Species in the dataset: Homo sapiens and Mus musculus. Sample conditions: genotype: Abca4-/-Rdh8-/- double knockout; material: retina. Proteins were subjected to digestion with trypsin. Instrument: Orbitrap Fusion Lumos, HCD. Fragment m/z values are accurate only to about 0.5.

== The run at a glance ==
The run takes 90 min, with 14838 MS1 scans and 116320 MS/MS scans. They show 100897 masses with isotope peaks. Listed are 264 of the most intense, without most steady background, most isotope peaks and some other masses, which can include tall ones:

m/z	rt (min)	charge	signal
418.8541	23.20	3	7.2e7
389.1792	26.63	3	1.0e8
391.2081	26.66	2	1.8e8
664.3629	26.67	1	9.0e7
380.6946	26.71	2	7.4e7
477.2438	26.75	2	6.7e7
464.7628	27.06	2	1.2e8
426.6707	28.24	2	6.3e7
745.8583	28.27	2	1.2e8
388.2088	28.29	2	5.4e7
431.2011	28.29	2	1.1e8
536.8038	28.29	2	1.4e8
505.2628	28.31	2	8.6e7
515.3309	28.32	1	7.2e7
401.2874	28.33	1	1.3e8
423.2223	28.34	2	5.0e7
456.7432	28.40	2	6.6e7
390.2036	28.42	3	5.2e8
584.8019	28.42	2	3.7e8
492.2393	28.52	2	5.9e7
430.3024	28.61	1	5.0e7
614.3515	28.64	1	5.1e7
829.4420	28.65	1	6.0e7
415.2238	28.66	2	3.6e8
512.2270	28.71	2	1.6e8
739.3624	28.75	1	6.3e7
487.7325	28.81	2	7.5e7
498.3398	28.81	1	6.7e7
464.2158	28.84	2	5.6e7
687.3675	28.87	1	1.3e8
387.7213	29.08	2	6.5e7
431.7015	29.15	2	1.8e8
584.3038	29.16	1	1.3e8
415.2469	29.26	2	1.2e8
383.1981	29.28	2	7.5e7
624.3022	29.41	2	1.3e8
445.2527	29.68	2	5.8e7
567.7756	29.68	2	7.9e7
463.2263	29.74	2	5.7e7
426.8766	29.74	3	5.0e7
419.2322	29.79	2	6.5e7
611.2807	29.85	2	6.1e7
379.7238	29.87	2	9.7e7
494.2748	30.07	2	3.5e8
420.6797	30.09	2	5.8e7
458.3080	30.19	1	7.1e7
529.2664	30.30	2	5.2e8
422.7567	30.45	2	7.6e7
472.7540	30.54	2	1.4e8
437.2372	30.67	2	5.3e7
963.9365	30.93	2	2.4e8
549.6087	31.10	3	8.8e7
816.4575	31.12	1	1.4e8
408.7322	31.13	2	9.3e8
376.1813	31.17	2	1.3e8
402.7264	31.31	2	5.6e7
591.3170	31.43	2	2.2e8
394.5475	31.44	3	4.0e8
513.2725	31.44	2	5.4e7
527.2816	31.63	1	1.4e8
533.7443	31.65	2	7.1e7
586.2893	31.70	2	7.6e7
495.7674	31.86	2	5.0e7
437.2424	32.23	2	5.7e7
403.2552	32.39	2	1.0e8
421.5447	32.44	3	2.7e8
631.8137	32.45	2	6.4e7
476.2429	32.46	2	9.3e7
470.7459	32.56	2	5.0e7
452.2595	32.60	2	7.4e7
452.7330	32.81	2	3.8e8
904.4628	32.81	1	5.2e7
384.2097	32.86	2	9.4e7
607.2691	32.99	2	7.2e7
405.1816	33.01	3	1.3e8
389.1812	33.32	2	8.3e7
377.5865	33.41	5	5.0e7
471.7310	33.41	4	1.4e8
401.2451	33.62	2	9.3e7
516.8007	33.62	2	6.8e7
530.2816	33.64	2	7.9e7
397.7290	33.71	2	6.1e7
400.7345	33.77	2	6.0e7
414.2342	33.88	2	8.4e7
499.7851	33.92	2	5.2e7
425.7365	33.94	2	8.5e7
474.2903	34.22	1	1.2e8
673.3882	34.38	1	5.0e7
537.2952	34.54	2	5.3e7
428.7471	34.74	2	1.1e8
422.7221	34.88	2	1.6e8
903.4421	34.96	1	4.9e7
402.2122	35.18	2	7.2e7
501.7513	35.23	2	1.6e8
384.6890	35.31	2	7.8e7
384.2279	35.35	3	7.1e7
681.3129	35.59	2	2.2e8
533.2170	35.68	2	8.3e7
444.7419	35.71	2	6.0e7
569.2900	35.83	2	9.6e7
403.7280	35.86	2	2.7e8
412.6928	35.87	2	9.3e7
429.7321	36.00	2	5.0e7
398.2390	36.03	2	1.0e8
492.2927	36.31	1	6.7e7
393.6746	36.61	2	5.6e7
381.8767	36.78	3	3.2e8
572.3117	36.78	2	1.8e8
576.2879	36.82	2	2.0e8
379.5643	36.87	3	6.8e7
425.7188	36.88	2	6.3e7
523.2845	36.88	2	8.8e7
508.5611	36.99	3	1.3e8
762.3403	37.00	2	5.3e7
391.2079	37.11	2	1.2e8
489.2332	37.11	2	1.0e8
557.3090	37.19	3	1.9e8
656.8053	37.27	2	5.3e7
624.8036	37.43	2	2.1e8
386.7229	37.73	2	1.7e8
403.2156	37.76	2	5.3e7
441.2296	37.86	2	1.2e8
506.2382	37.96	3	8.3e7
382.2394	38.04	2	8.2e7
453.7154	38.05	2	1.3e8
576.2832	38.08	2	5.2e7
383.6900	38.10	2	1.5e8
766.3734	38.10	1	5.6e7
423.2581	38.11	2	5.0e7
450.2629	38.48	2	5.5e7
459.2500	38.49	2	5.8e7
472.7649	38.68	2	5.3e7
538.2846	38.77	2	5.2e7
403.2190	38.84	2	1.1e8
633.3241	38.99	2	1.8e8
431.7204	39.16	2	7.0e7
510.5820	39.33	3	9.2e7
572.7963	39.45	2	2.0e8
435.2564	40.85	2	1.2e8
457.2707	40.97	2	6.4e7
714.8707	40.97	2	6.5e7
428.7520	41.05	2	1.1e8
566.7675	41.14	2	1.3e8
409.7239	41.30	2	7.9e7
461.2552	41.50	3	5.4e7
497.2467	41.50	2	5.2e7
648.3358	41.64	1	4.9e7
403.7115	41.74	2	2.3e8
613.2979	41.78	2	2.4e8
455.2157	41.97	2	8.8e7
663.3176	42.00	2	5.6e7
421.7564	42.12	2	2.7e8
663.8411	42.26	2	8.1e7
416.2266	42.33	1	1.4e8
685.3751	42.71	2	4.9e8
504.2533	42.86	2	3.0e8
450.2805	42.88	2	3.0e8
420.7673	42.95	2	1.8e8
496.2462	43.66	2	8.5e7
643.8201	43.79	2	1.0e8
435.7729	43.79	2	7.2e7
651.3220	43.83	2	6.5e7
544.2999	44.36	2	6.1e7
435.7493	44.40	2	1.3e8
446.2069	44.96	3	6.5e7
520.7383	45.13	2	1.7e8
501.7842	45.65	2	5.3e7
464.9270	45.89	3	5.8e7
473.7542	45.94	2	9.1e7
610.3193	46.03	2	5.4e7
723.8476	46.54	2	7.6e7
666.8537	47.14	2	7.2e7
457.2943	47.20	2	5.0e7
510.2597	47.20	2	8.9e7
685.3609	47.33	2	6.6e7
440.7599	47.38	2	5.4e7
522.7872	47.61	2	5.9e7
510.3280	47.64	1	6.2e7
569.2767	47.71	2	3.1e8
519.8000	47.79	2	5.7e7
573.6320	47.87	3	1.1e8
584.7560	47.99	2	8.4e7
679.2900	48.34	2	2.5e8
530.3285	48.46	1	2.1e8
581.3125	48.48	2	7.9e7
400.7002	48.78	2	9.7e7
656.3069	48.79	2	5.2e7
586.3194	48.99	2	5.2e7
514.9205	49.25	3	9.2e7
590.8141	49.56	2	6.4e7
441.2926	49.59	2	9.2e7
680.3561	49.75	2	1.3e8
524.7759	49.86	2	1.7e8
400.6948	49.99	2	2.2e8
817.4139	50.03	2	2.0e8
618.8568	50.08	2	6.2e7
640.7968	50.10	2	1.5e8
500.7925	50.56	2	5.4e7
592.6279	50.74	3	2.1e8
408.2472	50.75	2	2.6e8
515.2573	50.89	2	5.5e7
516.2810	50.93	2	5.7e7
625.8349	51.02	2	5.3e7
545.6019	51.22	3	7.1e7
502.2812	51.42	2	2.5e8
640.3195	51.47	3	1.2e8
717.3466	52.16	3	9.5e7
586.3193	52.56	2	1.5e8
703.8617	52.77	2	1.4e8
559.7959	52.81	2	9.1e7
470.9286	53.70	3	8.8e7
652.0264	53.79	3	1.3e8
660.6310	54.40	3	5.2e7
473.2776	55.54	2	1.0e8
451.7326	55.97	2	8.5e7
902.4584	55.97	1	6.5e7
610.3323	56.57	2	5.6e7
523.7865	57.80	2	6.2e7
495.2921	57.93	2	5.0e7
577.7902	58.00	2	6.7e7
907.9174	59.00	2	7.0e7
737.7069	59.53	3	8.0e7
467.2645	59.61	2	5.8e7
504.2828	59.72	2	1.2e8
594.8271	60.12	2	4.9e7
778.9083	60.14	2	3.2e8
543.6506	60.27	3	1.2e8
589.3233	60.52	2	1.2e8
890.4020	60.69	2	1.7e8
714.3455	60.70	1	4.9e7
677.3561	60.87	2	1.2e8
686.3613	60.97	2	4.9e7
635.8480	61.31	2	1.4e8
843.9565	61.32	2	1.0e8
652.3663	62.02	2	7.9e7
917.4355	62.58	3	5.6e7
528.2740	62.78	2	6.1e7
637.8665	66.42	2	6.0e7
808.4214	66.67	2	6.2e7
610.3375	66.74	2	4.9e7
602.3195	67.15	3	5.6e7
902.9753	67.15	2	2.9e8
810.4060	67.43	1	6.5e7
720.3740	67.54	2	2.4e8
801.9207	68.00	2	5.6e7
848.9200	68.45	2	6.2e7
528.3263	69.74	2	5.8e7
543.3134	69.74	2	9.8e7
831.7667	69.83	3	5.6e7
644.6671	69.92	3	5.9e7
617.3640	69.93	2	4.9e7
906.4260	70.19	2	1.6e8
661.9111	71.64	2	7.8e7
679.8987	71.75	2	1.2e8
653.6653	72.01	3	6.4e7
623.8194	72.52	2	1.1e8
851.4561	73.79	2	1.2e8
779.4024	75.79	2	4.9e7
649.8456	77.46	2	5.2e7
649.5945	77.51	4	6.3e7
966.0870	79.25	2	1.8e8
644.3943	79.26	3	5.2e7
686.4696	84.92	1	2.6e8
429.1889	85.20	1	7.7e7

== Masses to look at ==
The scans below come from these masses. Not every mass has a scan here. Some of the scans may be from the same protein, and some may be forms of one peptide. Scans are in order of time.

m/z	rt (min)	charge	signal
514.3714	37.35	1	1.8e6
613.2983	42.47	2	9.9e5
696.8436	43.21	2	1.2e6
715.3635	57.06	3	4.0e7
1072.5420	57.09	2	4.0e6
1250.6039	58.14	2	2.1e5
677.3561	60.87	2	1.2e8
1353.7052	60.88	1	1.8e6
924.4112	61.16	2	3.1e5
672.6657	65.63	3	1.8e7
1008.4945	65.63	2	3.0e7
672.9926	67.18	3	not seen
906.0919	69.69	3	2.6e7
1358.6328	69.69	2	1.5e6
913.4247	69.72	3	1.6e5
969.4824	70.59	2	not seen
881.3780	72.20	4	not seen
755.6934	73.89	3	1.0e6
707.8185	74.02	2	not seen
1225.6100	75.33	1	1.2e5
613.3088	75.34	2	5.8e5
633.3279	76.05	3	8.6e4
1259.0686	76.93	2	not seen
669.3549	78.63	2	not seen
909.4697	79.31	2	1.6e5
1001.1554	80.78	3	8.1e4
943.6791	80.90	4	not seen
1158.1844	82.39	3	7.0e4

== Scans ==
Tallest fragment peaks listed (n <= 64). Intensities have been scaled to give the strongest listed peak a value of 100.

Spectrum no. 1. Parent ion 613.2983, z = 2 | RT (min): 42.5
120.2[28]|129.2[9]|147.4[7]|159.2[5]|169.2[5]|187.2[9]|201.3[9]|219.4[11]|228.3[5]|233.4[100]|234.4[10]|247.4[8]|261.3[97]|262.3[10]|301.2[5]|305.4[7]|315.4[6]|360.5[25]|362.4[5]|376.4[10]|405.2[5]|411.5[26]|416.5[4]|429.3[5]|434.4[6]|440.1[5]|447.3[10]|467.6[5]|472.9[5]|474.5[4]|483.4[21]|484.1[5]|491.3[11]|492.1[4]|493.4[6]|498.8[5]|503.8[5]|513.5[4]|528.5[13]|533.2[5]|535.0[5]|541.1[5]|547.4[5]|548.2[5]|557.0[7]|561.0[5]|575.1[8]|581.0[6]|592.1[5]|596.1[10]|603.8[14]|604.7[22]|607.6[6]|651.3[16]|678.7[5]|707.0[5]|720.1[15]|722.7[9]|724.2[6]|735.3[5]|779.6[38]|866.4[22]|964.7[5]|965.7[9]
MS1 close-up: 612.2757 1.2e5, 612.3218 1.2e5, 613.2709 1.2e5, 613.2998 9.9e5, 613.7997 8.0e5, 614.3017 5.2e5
Rank 1: LFVSGAC[Carbamidomethyl]DASAK
Reliability: 99%
From: Guanine nucleotide-binding protein G(I)/G(S)/G(T) subunit beta-1 (Gnb1, P62874)
Fragment matches:
ion	m/z
imm(F)	120.2
y1-H2O	129.2
y1	147.4
y2-NH3	201.3
a2	233.4
b2	261.3
y3	305.4
b3	360.5
y4	376.4
b4-H2O	429.3
b4	447.3
y10^2+	483.4
y5	491.3
y11^2+	557.0
p-H2O^2+	604.7
y6	651.3
y7	722.7
y8	779.6
y9	866.4
y10	965.7

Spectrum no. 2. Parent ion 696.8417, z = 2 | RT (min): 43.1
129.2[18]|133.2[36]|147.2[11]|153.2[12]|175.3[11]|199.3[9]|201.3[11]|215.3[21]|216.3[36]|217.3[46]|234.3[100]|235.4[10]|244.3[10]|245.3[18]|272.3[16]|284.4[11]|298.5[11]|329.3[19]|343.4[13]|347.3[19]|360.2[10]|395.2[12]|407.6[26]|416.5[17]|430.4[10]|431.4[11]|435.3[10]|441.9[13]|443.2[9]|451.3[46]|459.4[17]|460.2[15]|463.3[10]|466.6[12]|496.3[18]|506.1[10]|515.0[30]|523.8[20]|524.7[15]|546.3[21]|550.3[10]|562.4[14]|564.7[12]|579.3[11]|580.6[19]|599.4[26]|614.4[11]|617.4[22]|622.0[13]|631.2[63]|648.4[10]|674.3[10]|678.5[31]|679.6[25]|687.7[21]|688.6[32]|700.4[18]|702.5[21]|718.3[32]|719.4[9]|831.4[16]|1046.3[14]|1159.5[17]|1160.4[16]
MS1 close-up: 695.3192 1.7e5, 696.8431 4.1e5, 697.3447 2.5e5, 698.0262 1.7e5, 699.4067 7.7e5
Rank 1: KAC[Carbamidomethyl]ADATLSQITN
Reliability: 99%
From: Guanine nucleotide-binding protein G(I)/G(S)/G(T) subunit beta-1 (Gnb1, P62874)
Fragment matches:
ion	m/z
y1	133.2
y2	234.3
y3-H2O	329.3
y3	347.3
b3	360.2
b8^2+	416.5
b4	431.4
b5	546.3
y5	562.4
b6-H2O	599.4
b6	617.4
b12^2+	631.2
b7-H2O	700.4
b7	718.3
b7 iso1	719.4
b8	831.4

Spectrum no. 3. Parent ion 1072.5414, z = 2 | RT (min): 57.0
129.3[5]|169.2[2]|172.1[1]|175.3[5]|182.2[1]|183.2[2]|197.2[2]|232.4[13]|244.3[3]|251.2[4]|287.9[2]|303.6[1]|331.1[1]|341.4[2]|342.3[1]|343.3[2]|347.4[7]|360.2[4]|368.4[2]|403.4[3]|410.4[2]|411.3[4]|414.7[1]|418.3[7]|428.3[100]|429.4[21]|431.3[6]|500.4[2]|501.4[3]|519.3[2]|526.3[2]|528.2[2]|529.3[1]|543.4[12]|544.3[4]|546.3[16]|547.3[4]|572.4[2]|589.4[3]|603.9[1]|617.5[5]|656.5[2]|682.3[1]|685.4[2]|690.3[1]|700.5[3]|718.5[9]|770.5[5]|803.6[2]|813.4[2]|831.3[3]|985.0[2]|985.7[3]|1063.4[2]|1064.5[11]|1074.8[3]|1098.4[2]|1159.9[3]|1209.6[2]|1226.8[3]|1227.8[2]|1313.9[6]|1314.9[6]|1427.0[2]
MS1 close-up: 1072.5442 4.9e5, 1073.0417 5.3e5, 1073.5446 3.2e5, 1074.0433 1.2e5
Compared with scan 2, this peptide measures about 751.40 Da heavier. The peaks in common include scan 2's b3, b4, b5, b6, b7 and b8. Shifted by that mass: that scan's y2 to 985.7 (y9 here), y5 to 1313.9 (y12 here).
Rank 1: KAC[Carbamidomethyl]ADATLSQITNNIDPVGR
Reliability: 99%
From: Guanine nucleotide-binding protein G(I)/G(S)/G(T) subunit beta-1 (Gnb1, P62874)
Fragment matches:
ion	m/z
y1	175.3
y2	232.4
b3-NH3	343.3
b3	360.2
a4	403.4
y4-H2O	410.4
y4-NH3	411.3
y4	428.3
y4 iso1	429.4
b4	431.3
y5-NH3	526.3
y5	543.4
y5 iso1	544.3
b5	546.3
b5 iso1	547.3
a6	589.4
b6	617.5
y6	656.5
b7-H2O	700.5
b7	718.5
y7	770.5
b8	831.3
y9	985.7
y11	1226.8
y11 iso1	1227.8
y12	1313.9
y12 iso1	1314.9
y13	1427.0

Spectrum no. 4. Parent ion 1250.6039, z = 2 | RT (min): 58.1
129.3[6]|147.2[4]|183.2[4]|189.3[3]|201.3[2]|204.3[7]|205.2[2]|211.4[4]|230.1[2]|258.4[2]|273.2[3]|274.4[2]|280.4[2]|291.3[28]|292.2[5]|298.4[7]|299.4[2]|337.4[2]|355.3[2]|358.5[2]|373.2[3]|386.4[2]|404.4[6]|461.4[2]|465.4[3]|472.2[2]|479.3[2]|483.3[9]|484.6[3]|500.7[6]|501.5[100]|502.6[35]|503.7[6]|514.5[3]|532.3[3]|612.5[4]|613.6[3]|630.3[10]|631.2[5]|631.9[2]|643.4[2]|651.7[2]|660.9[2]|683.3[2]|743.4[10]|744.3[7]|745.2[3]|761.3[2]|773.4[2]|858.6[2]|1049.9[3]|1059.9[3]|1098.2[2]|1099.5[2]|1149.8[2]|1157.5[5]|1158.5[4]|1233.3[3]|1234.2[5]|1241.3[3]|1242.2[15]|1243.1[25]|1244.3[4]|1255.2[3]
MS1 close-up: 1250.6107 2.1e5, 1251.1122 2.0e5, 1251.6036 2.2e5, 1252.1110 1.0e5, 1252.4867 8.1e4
Rank 1: STSQGAQTSLHC[Carbamidomethyl]ALAEDLEPLSGK
Reliability: 99%
From: Retinol dehydrogenase 12 (Rdh12, Q8BYK4)
Fragment matches:
ion	m/z
y1-H2O	129.3
y1	147.2
b2	189.3
y2	204.3
y3-H2O	273.2
y3	291.3
b5	461.4
y5-H2O	483.3
y5	501.5
y5 iso1	502.6
b6-H2O	514.5
b6	532.3
y6-H2O	612.5
y6	630.3
y6 iso1	631.2
b7-NH3	643.4
y7 or b8-H2O	743.4
y8	858.6
y12	1243.1

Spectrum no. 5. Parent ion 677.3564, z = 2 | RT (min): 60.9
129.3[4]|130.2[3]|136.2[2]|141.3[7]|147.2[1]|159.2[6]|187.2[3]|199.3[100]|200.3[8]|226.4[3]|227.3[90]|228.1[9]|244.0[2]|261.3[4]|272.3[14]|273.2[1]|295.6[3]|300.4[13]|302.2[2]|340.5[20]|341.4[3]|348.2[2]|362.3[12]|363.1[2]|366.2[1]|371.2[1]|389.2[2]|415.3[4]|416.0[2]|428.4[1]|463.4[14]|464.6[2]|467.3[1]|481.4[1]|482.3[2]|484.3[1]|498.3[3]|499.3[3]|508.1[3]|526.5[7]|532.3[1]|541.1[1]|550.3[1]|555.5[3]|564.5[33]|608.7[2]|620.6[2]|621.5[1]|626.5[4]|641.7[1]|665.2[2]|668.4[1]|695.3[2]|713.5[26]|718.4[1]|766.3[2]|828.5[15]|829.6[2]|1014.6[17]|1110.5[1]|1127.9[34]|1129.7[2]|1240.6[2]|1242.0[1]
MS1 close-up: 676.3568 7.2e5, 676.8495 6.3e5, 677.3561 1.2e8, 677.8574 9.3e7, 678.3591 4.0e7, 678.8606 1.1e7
Rank 1: LIIWDSYTTNK
Reliability: 99%
From: Guanine nucleotide-binding protein G(I)/G(S)/G(T) subunit beta-1 (Gnb1, P62874) (or a close relative)
Fragment matches:
ion	m/z
y1-H2O	129.3
imm(W)	159.2
a2	199.3
b2	227.3
y2	261.3
b3	340.5
y3	362.3
y3 iso1	363.1
y4	463.4
y4 iso1	464.6
y8^2+	508.1
b4	526.5
y9-H2O^2+	555.5
y9^2+	564.5
y5	626.5
y6	713.5
y7	828.5
y7 iso1	829.6
y8	1014.6
y9	1127.9
y10	1240.6

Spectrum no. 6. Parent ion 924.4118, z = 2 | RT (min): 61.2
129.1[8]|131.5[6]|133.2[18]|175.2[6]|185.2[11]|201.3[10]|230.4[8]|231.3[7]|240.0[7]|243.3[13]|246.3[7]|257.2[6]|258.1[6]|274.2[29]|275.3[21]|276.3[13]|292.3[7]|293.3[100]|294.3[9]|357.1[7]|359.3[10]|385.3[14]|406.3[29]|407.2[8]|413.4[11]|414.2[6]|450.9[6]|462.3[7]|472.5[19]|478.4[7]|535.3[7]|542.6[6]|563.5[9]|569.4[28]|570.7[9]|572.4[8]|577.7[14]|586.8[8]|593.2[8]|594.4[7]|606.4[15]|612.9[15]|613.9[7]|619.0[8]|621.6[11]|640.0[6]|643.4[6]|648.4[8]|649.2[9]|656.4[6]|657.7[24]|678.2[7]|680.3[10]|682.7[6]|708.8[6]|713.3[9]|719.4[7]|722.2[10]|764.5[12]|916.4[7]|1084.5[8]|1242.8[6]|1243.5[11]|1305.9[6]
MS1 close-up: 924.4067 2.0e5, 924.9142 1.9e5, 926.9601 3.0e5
Rank 1: KYDADSSGFISAAELC[Carbamidomethyl]N
Reliability: 99%
From: Secretagogin (Scgn, Q91WD9)
Fragment matches:
ion	m/z
y1	133.2
b2-H2O	274.2
b2	292.3
y2	293.3
y3	406.3
y3 iso1	407.2
b4	478.4
y4	535.3
y5	606.4
b13^2+	657.7
b14^2+	722.2
y7	764.5
b12	1242.8

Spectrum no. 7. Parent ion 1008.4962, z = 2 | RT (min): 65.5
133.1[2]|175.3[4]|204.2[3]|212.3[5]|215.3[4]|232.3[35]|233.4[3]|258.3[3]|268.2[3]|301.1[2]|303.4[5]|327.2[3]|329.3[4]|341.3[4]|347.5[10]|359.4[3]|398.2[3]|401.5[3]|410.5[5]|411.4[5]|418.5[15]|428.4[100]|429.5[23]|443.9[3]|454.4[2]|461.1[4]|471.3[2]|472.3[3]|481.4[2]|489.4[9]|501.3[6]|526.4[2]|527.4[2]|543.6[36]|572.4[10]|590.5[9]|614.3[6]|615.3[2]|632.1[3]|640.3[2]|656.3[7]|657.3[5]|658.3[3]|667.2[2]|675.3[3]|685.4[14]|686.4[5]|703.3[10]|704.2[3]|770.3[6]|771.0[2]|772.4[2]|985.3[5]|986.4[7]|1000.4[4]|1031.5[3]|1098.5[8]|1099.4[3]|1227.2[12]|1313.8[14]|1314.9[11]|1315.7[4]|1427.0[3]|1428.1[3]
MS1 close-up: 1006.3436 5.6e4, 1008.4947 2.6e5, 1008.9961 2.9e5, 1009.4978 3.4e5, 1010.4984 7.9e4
Relative to scan 3, this peptide measures about 128.09 Da lighter. The peaks in common include that scan's y1, y4, y5, y12 and y13. Shifted by that mass: scan 3's b4 to 303.4 (b3 here), b5 to 418.5 (b4 here), b6 to 489.4 (b5 here), b7 to 590.5 (b6 here), b8 to 703.3 (b7 here).
Rank 1: AC[Carbamidomethyl]ADATLSQITNNIDPVGR
Reliability: 99%
From: Guanine nucleotide-binding protein G(I)/G(S)/G(T) subunit beta-1 (Gnb1, P62874)
Fragment matches:
ion	m/z
y1	175.3
a2	204.2
y2 or b2	232.3
b3	303.4
y4-H2O	410.5
b4	418.5
y4	428.4
y4 iso1	429.5
b5-H2O	471.3
b5	489.4
y5-NH3	526.4
y5	543.6
b6-H2O	572.4
b6	590.5
a7	675.3
b7-H2O	685.4
b7-H2O iso1	686.4
b7	703.3
b7 iso1	704.2
b8-H2O	772.4
b10	1031.5
y12	1313.8
y12 iso1	1314.9
y13	1427.0

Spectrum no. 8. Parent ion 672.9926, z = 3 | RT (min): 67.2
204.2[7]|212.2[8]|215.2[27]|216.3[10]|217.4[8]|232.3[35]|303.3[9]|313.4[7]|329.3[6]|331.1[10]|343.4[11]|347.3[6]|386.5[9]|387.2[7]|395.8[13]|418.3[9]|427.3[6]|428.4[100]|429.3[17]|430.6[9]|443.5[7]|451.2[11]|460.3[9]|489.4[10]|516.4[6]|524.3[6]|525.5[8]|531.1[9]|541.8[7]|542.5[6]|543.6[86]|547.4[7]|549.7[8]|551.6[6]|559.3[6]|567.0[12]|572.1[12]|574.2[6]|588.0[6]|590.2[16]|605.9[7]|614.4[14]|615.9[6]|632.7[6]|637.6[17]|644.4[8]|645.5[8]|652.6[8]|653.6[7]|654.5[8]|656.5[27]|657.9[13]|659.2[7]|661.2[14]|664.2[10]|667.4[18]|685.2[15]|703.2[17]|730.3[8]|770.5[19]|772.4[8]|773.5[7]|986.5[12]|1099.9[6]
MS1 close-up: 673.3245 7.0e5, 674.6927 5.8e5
Against scan 7, the neutral mass is about 0.98 Da heavier. Recurring here: that scan's b3, b4, b5, b6, b7, y4 and y5.
Rank 1: AC[Carbamidomethyl]ADATLSQITN[Deamidated]NIDPVGR
Reliability: 85%
Alternative assignments: AC[Carbamidomethyl]ADATLSQITNN[Deamidated]IDPVGR (10%)
From: Guanine nucleotide-binding protein G(I)/G(S)/G(T) subunit beta-1 (Gnb1, P62874)
Fragment matches for the first candidate:
ion	m/z
a2	204.2
y2	232.3
b3	303.3
y3	331.1
b4	418.3
y4	428.4
y4 iso1	429.3
y8^2+	443.5
b5	489.4
b10^2+	516.4
y5	543.6
b11^2+	567.0
b6	590.2
y11^2+	614.4
y6	656.5
y12^2+	657.9
p-H2O^3+	667.4
b7	703.2
y7	770.5
b8-H2O	772.4
y9	986.5
y10	1099.9

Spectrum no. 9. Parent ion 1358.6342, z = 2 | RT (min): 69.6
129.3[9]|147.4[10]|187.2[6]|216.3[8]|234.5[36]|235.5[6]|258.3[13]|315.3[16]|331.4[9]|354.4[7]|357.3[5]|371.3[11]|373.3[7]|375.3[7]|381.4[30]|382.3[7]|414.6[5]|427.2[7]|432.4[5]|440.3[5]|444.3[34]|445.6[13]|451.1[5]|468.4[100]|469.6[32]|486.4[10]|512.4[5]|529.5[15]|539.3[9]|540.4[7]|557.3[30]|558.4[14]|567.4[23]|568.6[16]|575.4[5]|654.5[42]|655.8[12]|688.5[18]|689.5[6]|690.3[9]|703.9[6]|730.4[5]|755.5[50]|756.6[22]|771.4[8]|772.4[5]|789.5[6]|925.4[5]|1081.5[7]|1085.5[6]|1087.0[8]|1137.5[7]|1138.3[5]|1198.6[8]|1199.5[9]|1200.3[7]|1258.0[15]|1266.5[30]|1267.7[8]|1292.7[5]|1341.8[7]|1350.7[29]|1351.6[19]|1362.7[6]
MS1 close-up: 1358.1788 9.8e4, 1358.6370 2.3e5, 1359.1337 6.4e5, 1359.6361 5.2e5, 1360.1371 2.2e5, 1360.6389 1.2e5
Rank 1: ADQELMTYSHDNIIC[Carbamidomethyl]GITSVSFSK
Reliability: 99%
From: Guanine nucleotide-binding protein G(I)/G(S)/G(T) subunit beta-1 (Gnb1, P62874)
Fragment matches:
ion	m/z
y1	147.4
b2	187.2
y2-H2O	216.3
y2	234.5
b3	315.3
y3	381.4
y3 iso1	382.3
b4-NH3	427.2
b4	444.3
y4	468.4
y4 iso1	469.6
a5	529.5
b5-H2O	539.3
b5	557.3
b5 iso1	558.4
y5	567.4
y6	654.5
b6	688.5
b6 iso1	689.5
y7	755.5
y7 iso1	756.6
b7	789.5

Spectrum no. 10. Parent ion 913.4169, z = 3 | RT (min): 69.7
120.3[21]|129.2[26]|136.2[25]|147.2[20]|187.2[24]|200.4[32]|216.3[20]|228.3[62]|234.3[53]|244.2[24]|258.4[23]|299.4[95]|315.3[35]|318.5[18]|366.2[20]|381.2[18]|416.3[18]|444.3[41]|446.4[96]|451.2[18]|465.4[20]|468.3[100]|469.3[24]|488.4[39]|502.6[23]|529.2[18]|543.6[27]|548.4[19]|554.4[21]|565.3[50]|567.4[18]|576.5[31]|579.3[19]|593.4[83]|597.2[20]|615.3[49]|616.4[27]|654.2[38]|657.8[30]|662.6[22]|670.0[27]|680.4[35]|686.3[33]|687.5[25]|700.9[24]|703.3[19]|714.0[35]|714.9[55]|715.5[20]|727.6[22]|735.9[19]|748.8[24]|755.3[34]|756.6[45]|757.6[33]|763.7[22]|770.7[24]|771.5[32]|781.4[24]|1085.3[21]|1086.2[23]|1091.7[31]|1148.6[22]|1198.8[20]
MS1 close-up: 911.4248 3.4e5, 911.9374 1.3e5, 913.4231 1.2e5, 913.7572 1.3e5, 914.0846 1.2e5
Against scan 9, this peptide measures about 21.98 Da heavier. Shared peaks include that scan's b4, y1, y2, y3, y4, y5, y6 and y7.
Rank 1: ADQELMTYSHDNIIC[Carbamidomethyl]GITSVSFSK, carrying a sodium ion in place of a proton (+21.982 Da) at an undetermined site
Reliability: 90%
From: Guanine nucleotide-binding protein G(I)/G(S)/G(T) subunit beta-1 (Gnb1, P62874)
Fragment matches:
ion	m/z
imm(F)	120.3
y1-H2O	129.2
imm(Y)	136.2
y1	147.2
b2	187.2
y2	234.3
b3	315.3
y3	381.2
a4	416.3
b4	444.3
y4-NH3	451.2
y4	468.3
y4 iso1	469.3
y10^2+	543.6
y5	567.4
y6	654.2
y7	755.3
b13^2+	770.7
y19^2+	1091.7
y11	1198.8

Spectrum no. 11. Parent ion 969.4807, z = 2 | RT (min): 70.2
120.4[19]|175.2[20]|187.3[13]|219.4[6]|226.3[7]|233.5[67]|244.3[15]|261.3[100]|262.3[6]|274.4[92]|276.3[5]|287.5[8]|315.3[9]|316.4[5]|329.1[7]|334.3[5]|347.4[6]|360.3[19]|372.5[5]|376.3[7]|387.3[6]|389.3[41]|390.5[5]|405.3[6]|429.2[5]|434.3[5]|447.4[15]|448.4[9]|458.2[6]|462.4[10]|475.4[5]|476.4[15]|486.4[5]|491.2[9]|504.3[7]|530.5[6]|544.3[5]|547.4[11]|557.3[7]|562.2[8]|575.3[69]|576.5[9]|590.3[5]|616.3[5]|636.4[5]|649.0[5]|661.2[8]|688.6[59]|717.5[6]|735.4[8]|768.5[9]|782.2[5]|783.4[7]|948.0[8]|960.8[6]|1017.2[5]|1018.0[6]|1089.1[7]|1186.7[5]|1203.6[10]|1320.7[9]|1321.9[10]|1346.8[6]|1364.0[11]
Against scan 1, this peptide measures about 712.36 Da heavier. Recurring here: scan 1's b2, b3 and b4. Shifted by that mass: that scan's y5 to 1203.6 (y10 here).
Rank 1: LFVSGAC[Carbamidomethyl]DASAK[Carbamyl]LWDVR
Reliability: 90%
From: Guanine nucleotide-binding protein G(I)/G(S)/G(T) subunit beta-1 (Gnb1, P62874)
Fragment matches:
ion	m/z
imm(F)	120.4
y1	175.2
a2	233.5
b2	261.3
y2	274.4
b3	360.3
y3	389.3
y3 iso1	390.5
b4-H2O	429.2
b4	447.4
a5	476.4
b5-H2O	486.4
b5	504.3
a6	547.4
y4 or b6	575.3
y5	688.6
b7-H2O	717.5
b7	735.4
p-H2O^2+	960.8
y10-NH3	1186.7
y10	1203.6
y11 or b13	1364.0

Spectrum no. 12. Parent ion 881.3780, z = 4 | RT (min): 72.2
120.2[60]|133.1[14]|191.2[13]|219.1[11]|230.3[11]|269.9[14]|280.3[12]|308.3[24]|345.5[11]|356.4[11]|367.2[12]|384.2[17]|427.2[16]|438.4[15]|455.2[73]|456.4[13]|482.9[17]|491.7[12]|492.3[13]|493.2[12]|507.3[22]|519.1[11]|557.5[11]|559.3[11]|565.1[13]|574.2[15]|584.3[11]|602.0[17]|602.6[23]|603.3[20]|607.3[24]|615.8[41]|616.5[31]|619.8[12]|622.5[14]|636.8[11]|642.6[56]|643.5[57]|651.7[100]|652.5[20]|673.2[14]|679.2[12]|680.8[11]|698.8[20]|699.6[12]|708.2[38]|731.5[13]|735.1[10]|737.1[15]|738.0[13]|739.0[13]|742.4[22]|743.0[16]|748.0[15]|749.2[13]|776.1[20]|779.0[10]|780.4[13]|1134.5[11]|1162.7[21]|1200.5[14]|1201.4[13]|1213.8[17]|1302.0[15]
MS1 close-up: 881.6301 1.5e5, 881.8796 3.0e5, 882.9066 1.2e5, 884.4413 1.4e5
Rank 1: not identified

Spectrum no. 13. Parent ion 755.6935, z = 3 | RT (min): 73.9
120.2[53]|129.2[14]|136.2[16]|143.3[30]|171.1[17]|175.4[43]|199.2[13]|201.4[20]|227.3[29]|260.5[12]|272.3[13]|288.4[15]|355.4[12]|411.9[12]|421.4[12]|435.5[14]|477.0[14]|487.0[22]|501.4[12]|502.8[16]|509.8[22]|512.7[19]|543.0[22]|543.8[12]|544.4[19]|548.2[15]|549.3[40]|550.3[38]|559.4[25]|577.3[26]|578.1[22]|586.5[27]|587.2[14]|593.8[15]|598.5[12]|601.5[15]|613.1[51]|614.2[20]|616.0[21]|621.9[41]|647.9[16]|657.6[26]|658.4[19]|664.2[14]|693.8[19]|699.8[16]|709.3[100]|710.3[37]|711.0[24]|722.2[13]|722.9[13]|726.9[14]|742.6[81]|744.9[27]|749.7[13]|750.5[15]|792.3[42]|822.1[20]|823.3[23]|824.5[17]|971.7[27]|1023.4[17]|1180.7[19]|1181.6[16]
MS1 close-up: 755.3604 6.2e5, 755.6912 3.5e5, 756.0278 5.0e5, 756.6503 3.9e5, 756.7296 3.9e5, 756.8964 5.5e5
Relative to scan 6, the neutral mass is about 417.25 Da heavier. Recurring here: that scan's b13^2+. Shifted by that mass: that scan's y3 to 823.3 (y6 here), y5 to 1023.4 (y8 here).
Rank 1: KYDADSSGFISAAELC[Carbamidomethyl]N[Deamidated]FLR
Reliability: 70%
Alternative assignments: KYDADSSGFISAAELC[Carbamidomethyl]NFLR with an M+1 precursor (25%)
From: Secretagogin (Scgn, Q91WD9)
Fragment matches for the first candidate:
ion	m/z
imm(F)	120.2
imm(Y)	136.2
y1	175.4
y2	288.4
y3	435.5
y7^2+	477.0
b10^2+	543.0
b11^2+	586.5
b12-H2O^2+	613.1
b12^2+	621.9
y11^2+	647.9
b13^2+	657.6
y6	823.3
y8	1023.4

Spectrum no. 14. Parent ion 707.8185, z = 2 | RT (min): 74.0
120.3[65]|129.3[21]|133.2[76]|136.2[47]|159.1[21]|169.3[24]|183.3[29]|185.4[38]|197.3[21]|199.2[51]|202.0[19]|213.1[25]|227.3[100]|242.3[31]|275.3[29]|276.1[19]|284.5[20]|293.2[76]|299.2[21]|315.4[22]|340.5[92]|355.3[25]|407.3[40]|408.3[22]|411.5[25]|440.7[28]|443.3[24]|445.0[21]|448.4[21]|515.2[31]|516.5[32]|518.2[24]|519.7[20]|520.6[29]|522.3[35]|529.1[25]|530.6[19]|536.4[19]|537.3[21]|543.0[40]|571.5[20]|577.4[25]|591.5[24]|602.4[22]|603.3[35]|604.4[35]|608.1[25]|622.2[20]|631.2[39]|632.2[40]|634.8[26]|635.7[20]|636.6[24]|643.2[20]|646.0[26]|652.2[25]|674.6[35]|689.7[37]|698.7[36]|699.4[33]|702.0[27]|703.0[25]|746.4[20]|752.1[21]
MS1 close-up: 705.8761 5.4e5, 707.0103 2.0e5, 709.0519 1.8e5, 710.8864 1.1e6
Rank 1: LLLAGYDDFNC[Carbamidomethyl]N
Reliability: 99%
From: Guanine nucleotide-binding protein G(I)/G(S)/G(T) subunit beta-1 (Gnb1, P62874) (or a close relative)
Fragment matches:
ion	m/z
imm(F)	120.3
y1	133.2
imm(Y)	136.2
a2	199.2
b2	227.3
y2	293.2
b3	340.5
y3	407.3
b4	411.5
y4-NH3	537.3
p-H2O^2+	698.7

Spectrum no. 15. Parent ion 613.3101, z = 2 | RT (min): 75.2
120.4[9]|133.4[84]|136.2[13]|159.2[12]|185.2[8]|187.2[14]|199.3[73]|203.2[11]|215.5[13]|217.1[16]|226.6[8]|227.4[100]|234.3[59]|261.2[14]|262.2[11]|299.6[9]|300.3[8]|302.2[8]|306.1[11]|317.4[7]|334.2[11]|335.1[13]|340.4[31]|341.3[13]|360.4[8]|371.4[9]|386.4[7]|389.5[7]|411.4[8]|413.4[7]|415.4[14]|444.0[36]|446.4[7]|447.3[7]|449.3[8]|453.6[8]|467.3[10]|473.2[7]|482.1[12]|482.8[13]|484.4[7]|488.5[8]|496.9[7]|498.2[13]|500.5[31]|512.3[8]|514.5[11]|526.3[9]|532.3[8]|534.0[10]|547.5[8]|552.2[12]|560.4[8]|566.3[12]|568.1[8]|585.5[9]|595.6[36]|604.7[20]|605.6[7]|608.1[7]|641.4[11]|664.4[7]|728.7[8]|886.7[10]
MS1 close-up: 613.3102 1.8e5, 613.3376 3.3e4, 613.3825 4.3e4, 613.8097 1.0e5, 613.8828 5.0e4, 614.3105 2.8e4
Against scan 5, the neutral mass is about 128.09 Da lighter. Shared peaks include scan 5's b2, b3 and b4. Moved by the same mass: that scan's y2 to 133.4 (y1 here), y3 to 234.3 (y2 here), y4 to 335.1 (y3 here), y5 to 498.2 (y4 here), y6 to 585.5 (y5 here).
Rank 1: LIIWDSYTTN
Reliability: 99%
From: Guanine nucleotide-binding protein G(I)/G(S)/G(T) subunit beta-1 (Gnb1, P62874) (or a close relative)
Fragment matches:
ion	m/z
y1	133.4
imm(Y)	136.2
imm(W)	159.2
a2	199.3
y2-NH3	217.1
b2	227.4
y2	234.3
y3-H2O	317.4
y3	335.1
b3	340.4
y4	498.2
b4	526.3
y5	585.5
p-H2O^2+	604.7
b5	641.4
b6	728.7
y7	886.7

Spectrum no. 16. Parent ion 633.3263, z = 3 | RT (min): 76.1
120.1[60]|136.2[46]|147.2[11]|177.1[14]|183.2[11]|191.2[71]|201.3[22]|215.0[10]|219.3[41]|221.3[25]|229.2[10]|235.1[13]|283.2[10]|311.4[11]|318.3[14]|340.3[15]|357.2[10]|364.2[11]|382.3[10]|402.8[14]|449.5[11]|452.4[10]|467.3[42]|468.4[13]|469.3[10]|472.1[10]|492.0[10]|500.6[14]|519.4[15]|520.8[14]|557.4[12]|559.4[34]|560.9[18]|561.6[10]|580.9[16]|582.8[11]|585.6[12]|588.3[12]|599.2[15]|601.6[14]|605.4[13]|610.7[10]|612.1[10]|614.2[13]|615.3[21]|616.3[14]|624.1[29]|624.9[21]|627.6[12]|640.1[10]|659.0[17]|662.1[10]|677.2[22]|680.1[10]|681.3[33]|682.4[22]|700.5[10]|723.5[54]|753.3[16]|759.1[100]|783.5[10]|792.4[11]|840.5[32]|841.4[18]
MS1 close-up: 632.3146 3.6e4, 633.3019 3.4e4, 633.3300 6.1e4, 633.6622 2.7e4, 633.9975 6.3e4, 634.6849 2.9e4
Rank 1: AFYAELYHIISSNLEK
Reliability: 65%
From: Proteasome activator complex subunit 2 (Psme2, P97372), if the peptide is right
Fragment matches:
ion	m/z
imm(F)	120.1
imm(Y)	136.2
y1	147.2
a2	191.2
b2	219.3
b3-H2O	364.2
b3	382.3
y8^2+	452.4
y9^2+	520.8
p-H2O^3+	627.6
y11^2+	659.0
y6 or b6-H2O	677.2
y12^2+	723.5
y13^2+	759.1
y14^2+	840.5

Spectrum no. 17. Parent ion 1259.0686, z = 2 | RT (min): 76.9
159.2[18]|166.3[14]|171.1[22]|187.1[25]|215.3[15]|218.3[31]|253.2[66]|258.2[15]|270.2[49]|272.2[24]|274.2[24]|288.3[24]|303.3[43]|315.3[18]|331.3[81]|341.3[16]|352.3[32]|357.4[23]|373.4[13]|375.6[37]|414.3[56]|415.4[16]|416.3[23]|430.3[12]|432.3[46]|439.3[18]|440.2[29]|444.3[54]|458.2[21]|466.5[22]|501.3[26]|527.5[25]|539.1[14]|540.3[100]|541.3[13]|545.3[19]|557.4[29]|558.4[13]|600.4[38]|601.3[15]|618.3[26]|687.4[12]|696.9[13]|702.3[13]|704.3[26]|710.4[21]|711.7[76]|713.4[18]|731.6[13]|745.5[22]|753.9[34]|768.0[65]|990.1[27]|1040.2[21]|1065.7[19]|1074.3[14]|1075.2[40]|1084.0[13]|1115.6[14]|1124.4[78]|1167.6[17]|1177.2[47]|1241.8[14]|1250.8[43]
Against scan 9, this peptide measures about 199.13 Da lighter. Recurring here: that scan's b2, b3, b4 and b5.
Rank 1: ADQELM[Oxidation]TYSHDNIIC[Carbamidomethyl]GITSVSF
Reliability: 99%
From: Guanine nucleotide-binding protein G(I)/G(S)/G(T) subunit beta-1 (Gnb1, P62874)
Fragment matches:
ion	m/z
a2	159.2
b2	187.1
y2	253.2
b3	315.3
y3	352.3
a4	416.3
y4	439.3
b4	444.3
y5 or b5-NH3	540.3
b5	557.4
b5 iso1	558.4
b6-NH3	687.4
b6	704.3
y7	710.4
b13^2+	768.0
b18^2+	1040.2

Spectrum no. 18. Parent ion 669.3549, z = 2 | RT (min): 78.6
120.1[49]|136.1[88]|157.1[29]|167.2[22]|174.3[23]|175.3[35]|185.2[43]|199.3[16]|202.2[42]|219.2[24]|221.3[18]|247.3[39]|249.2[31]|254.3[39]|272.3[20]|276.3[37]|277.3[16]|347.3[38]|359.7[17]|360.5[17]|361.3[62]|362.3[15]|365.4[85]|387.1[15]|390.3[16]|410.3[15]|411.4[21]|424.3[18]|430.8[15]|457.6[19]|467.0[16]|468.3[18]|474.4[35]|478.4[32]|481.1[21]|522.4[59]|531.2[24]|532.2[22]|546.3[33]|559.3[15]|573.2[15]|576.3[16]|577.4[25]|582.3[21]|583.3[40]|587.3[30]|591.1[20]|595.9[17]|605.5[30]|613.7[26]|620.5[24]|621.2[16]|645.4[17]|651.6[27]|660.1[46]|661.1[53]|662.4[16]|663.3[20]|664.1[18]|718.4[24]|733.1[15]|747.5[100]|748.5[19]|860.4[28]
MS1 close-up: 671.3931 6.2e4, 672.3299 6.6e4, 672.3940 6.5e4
Rank 1: NSYLLC[Carbamidomethyl]LLWR
Reliability: 99%
From: Retinol dehydrogenase 12 (Rdh12, Q8BYK4)
Fragment matches:
ion	m/z
imm(Y)	136.1
y1-H2O	157.1
y1	175.3
b2-NH3	185.2
b2	202.2
y2	361.3
y2 iso1	362.3
b3	365.4
y6^2+	430.8
y3	474.4
b4	478.4
y4	587.3
p-H2O^2+	660.1
y5	747.5
y5 iso1	748.5
y6	860.4

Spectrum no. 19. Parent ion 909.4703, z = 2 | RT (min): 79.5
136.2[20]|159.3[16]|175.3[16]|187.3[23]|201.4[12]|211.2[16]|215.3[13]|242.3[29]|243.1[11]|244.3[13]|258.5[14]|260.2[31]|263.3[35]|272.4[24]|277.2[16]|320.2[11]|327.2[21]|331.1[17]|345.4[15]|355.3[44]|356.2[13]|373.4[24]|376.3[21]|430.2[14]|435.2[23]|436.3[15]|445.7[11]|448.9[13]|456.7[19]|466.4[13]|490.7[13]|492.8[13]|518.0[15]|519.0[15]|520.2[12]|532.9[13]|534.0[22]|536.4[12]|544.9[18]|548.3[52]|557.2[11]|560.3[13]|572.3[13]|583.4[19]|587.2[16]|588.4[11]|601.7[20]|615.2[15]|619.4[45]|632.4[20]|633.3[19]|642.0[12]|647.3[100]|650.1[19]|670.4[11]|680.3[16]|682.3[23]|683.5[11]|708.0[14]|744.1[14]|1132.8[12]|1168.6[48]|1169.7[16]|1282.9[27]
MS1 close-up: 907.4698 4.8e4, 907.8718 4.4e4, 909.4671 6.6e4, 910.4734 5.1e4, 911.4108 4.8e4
Rank 1: SATIYNPIIYVFM[Oxidation]NR
Reliability: 99%
From: Medium-wave-sensitive opsin 1 (Opn1mw, O35599)
Fragment matches:
ion	m/z
imm(Y)	136.2
b2	159.3
y1	175.3
b3-H2O	242.3
b3	260.2
a4	345.4
b4-H2O	355.3
b4-H2O iso1	356.2
b4	373.4
b5	536.4
y4	583.4
b6-H2O	632.4
y10^2+	642.0
y5	682.3
y5 iso1	683.5
y9	1168.6
y9 iso1	1169.7
y10	1282.9

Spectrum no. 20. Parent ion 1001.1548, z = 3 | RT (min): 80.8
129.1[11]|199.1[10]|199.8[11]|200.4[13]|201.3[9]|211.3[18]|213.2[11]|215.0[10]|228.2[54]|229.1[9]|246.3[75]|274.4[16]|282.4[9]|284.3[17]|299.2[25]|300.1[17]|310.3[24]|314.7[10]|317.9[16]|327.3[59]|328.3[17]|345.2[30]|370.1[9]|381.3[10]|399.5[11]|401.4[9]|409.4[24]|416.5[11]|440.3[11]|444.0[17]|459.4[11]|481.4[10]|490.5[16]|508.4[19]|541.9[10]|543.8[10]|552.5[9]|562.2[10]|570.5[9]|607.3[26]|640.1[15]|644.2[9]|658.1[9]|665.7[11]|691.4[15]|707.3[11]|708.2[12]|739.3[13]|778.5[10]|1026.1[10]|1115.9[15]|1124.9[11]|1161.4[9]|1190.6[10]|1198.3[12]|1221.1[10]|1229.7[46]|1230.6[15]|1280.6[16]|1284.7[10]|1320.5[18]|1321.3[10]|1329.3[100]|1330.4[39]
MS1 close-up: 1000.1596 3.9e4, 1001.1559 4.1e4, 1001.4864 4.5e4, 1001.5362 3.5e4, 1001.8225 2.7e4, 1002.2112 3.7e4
Rank 1: SGTVPTPLVVGLGAAC[Carbamidomethyl]ELAQ[Deamidated]QEMEYDHK
Reliability: 30%
Alternative assignments: SGTVPTPLVVGLGAAC[Carbamidomethyl]ELAQQEMEYDHK with an M+1 precursor (25%); SGTVPTPLVVGLGAAC[Carbamidomethyl]ELAQQ[Deamidated]EMEYDHK (25%)
From: Cysteine desulfurase (Nfs1, Q9Z1J3), if the peptide is right
Fragment matches for the first candidate:
ion	m/z
y1-H2O	129.1
y3^2+	200.4
b3-H2O	228.2
b3	246.3
y2	284.3
b4-H2O	327.3
b4	345.2
y3-H2O	381.3
y3	399.5
y4	562.2
y17^3+	665.7
y5	691.4
y18^2+ or b21^2+	1026.1
y9-H2O	1190.6
y22^2+	1229.7
y23^2+	1280.6
y24^2+	1329.3

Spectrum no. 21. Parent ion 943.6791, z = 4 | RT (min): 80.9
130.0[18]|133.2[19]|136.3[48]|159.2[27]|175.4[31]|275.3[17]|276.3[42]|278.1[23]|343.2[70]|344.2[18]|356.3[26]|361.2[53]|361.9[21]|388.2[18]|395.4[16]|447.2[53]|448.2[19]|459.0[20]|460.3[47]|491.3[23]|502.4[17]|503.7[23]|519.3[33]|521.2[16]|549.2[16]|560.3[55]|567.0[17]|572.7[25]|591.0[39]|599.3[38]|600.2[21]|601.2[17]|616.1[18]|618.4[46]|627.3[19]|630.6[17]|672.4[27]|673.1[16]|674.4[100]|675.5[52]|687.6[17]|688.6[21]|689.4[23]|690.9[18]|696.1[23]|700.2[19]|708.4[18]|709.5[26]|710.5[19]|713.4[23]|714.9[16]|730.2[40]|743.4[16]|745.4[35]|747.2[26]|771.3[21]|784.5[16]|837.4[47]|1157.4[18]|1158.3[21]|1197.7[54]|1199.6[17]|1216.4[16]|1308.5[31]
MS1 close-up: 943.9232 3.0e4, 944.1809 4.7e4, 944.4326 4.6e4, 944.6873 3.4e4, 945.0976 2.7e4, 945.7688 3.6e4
Rank 1: SSWVMTC[Carbamidomethyl]AYAPSGNYVAC[Carbamidomethyl]GGLDNIC[Carbamidomethyl]SIYNLK[Carbamyl]TR
Reliability: 40%
From: Guanine nucleotide-binding protein G(I)/G(S)/G(T) subunit beta-1 (Gnb1, P62874) (or a close relative), if the peptide is right
Fragment matches:
ion	m/z
imm(Y)	136.3
imm(W)	159.2
y1	175.4
y2	276.3
b3-H2O	343.2
b3	361.2
y3	447.2
y3 iso1	448.2
b4	460.3
y8^2+	519.3
y4	560.3
y9^2+	599.3
y5	674.4
y5 iso1	675.5
y6	837.4
b10	1157.4
y9	1197.7
y21^2+	1216.4
y23^2+	1308.5

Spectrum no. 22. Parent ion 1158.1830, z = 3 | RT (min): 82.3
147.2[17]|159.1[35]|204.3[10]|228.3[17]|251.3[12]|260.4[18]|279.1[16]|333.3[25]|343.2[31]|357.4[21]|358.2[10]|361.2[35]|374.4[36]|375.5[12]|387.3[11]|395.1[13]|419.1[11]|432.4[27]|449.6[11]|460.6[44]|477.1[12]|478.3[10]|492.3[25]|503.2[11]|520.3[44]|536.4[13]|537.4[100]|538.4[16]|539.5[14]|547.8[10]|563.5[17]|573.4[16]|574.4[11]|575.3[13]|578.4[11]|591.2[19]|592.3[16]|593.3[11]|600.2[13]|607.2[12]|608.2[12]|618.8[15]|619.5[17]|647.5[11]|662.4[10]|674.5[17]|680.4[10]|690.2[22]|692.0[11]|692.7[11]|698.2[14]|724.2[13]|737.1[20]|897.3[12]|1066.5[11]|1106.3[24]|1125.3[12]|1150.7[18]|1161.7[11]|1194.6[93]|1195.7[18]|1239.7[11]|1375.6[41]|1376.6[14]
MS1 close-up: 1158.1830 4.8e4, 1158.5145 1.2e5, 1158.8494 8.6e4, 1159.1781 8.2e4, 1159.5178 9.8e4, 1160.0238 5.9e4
Rank 1: SSWVMTC[Carbamidomethyl]AYAPSGN[Deamidated]YVAC[Carbamidomethyl]GGLDNIC[Carbamidomethyl]SIYNLK
Reliability: 40%
Alternative assignments: SSWVMTC[Carbamidomethyl]AYAPSGNYVAC[Carbamidomethyl]GGLDN[Deamidated]IC[Carbamidomethyl]SIYNLK (35%); SSWVMTC[Carbamidomethyl]AYAPSGNYVAC[Carbamidomethyl]GGLDNIC[Carbamidomethyl]SIYNLK with an M+1 precursor (5%)
From: Guanine nucleotide-binding protein G(I)/G(S)/G(T) subunit beta-1 (Gnb1, P62874) (or a close relative), if the peptide is right
Fragment matches for the first candidate:
ion	m/z
y1	147.2
imm(W)	159.1
y2	260.4
a3	333.3
b3-H2O	343.2
y3-NH3	357.4
b3	361.2
y3	374.4
y3 iso1	375.5
a4	432.4
y7^2+	449.6
b4	460.6
y4-NH3	520.3
y4	537.4
y4 iso1	538.4
b5-H2O	573.4
b5	591.2
y19^2+	1066.5
y10	1239.7

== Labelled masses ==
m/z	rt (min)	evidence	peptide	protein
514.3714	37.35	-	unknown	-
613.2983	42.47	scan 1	LFVSGAC[Carbamidomethyl]DASAK	Gnb1
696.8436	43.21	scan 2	KAC[Carbamidomethyl]ADATLSQITN	Gnb1
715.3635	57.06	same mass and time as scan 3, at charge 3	KAC[Carbamidomethyl]ADATLSQITNNIDPVGR	Gnb1
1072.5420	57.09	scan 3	KAC[Carbamidomethyl]ADATLSQITNNIDPVGR	Gnb1
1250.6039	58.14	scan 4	STSQGAQTSLHC[Carbamidomethyl]ALAEDLEPLSGK	Rdh12
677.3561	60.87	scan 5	LIIWDSYTTNK	Gnb1 (or a close relative)
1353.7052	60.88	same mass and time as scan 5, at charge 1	LIIWDSYTTNK	Gnb1 (or a close relative)
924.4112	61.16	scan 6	KYDADSSGFISAAELC[Carbamidomethyl]N	Scgn
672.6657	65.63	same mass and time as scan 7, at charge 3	AC[Carbamidomethyl]ADATLSQITNNIDPVGR	Gnb1
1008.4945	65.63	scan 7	AC[Carbamidomethyl]ADATLSQITNNIDPVGR	Gnb1
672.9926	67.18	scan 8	AC[Carbamidomethyl]ADATLSQITN[Deamidated]NIDPVGR (site uncertain)	Gnb1
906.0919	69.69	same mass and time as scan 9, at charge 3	ADQELMTYSHDNIIC[Carbamidomethyl]GITSVSFSK	Gnb1
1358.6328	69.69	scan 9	ADQELMTYSHDNIIC[Carbamidomethyl]GITSVSFSK	Gnb1
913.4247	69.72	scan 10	ADQELMTYSHDNIIC[Carbamidomethyl]GITSVSFSK and a sodium ion in place of a proton (+21.982 Da), position not fixed by the fragments	Gnb1
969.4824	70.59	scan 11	LFVSGAC[Carbamidomethyl]DASAK[Carbamyl]LWDVR	Gnb1
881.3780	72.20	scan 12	unknown	-
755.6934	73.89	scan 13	KYDADSSGFISAAELC[Carbamidomethyl]N[Deamidated]FLR (uncertain)	Scgn
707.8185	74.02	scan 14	LLLAGYDDFNC[Carbamidomethyl]N	Gnb1 (or a close relative)
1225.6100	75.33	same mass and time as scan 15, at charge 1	LIIWDSYTTN	Gnb1 (or a close relative)
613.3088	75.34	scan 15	LIIWDSYTTN	Gnb1 (or a close relative)
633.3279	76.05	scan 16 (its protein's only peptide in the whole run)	AFYAELYHIISSNLEK (uncertain)	Psme2, if the peptide is right (rests on one peptide)
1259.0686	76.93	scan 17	ADQELM[Oxidation]TYSHDNIIC[Carbamidomethyl]GITSVSF	Gnb1
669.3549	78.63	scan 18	NSYLLC[Carbamidomethyl]LLWR	Rdh12
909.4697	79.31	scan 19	SATIYNPIIYVFM[Oxidation]NR	Opn1mw
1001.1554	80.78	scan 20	SGTVPTPLVVGLGAAC[Carbamidomethyl]ELAQ[Deamidated]QEMEYDHK (only a guess)	Nfs1, if the peptide is right
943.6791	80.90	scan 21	SSWVMTC[Carbamidomethyl]AYAPSGNYVAC[Carbamidomethyl]GGLDNIC[Carbamidomethyl]SIYNLK[Carbamyl]TR (only a guess)	Gnb1 (or a close relative), if the peptide is right
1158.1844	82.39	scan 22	SSWVMTC[Carbamidomethyl]AYAPSGN[Deamidated]YVAC[Carbamidomethyl]GGLDNIC[Carbamidomethyl]SIYNLK (only a guess)	Gnb1 (or a close relative), if the peptide is right

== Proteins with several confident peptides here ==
- Scans 1, 2, 3, 5, 7, 8, 9, 10, 11, 14, 15 and 17: 10 peptides of Guanine nucleotide-binding protein G(I)/G(S)/G(T) subunit beta-1 (Gnb1, P62874). These scans cover residues 23-42, 79-89, 198-214, 257-280 and 284-295 of its 340 residues. 3 of the peptides could also come from a close relative. Scans 21 and 22 may belong here too.
- Scans 4 and 18: 2 peptides of Retinol dehydrogenase 12 (Rdh12, Q8BYK4). These scans cover residues 240-249 and 257-280 of its 316 residues.
- Scans 6 and 13: 2 peptides of Secretagogin (Scgn, Q91WD9). These scans cover residues 116-135 of its 276 residues.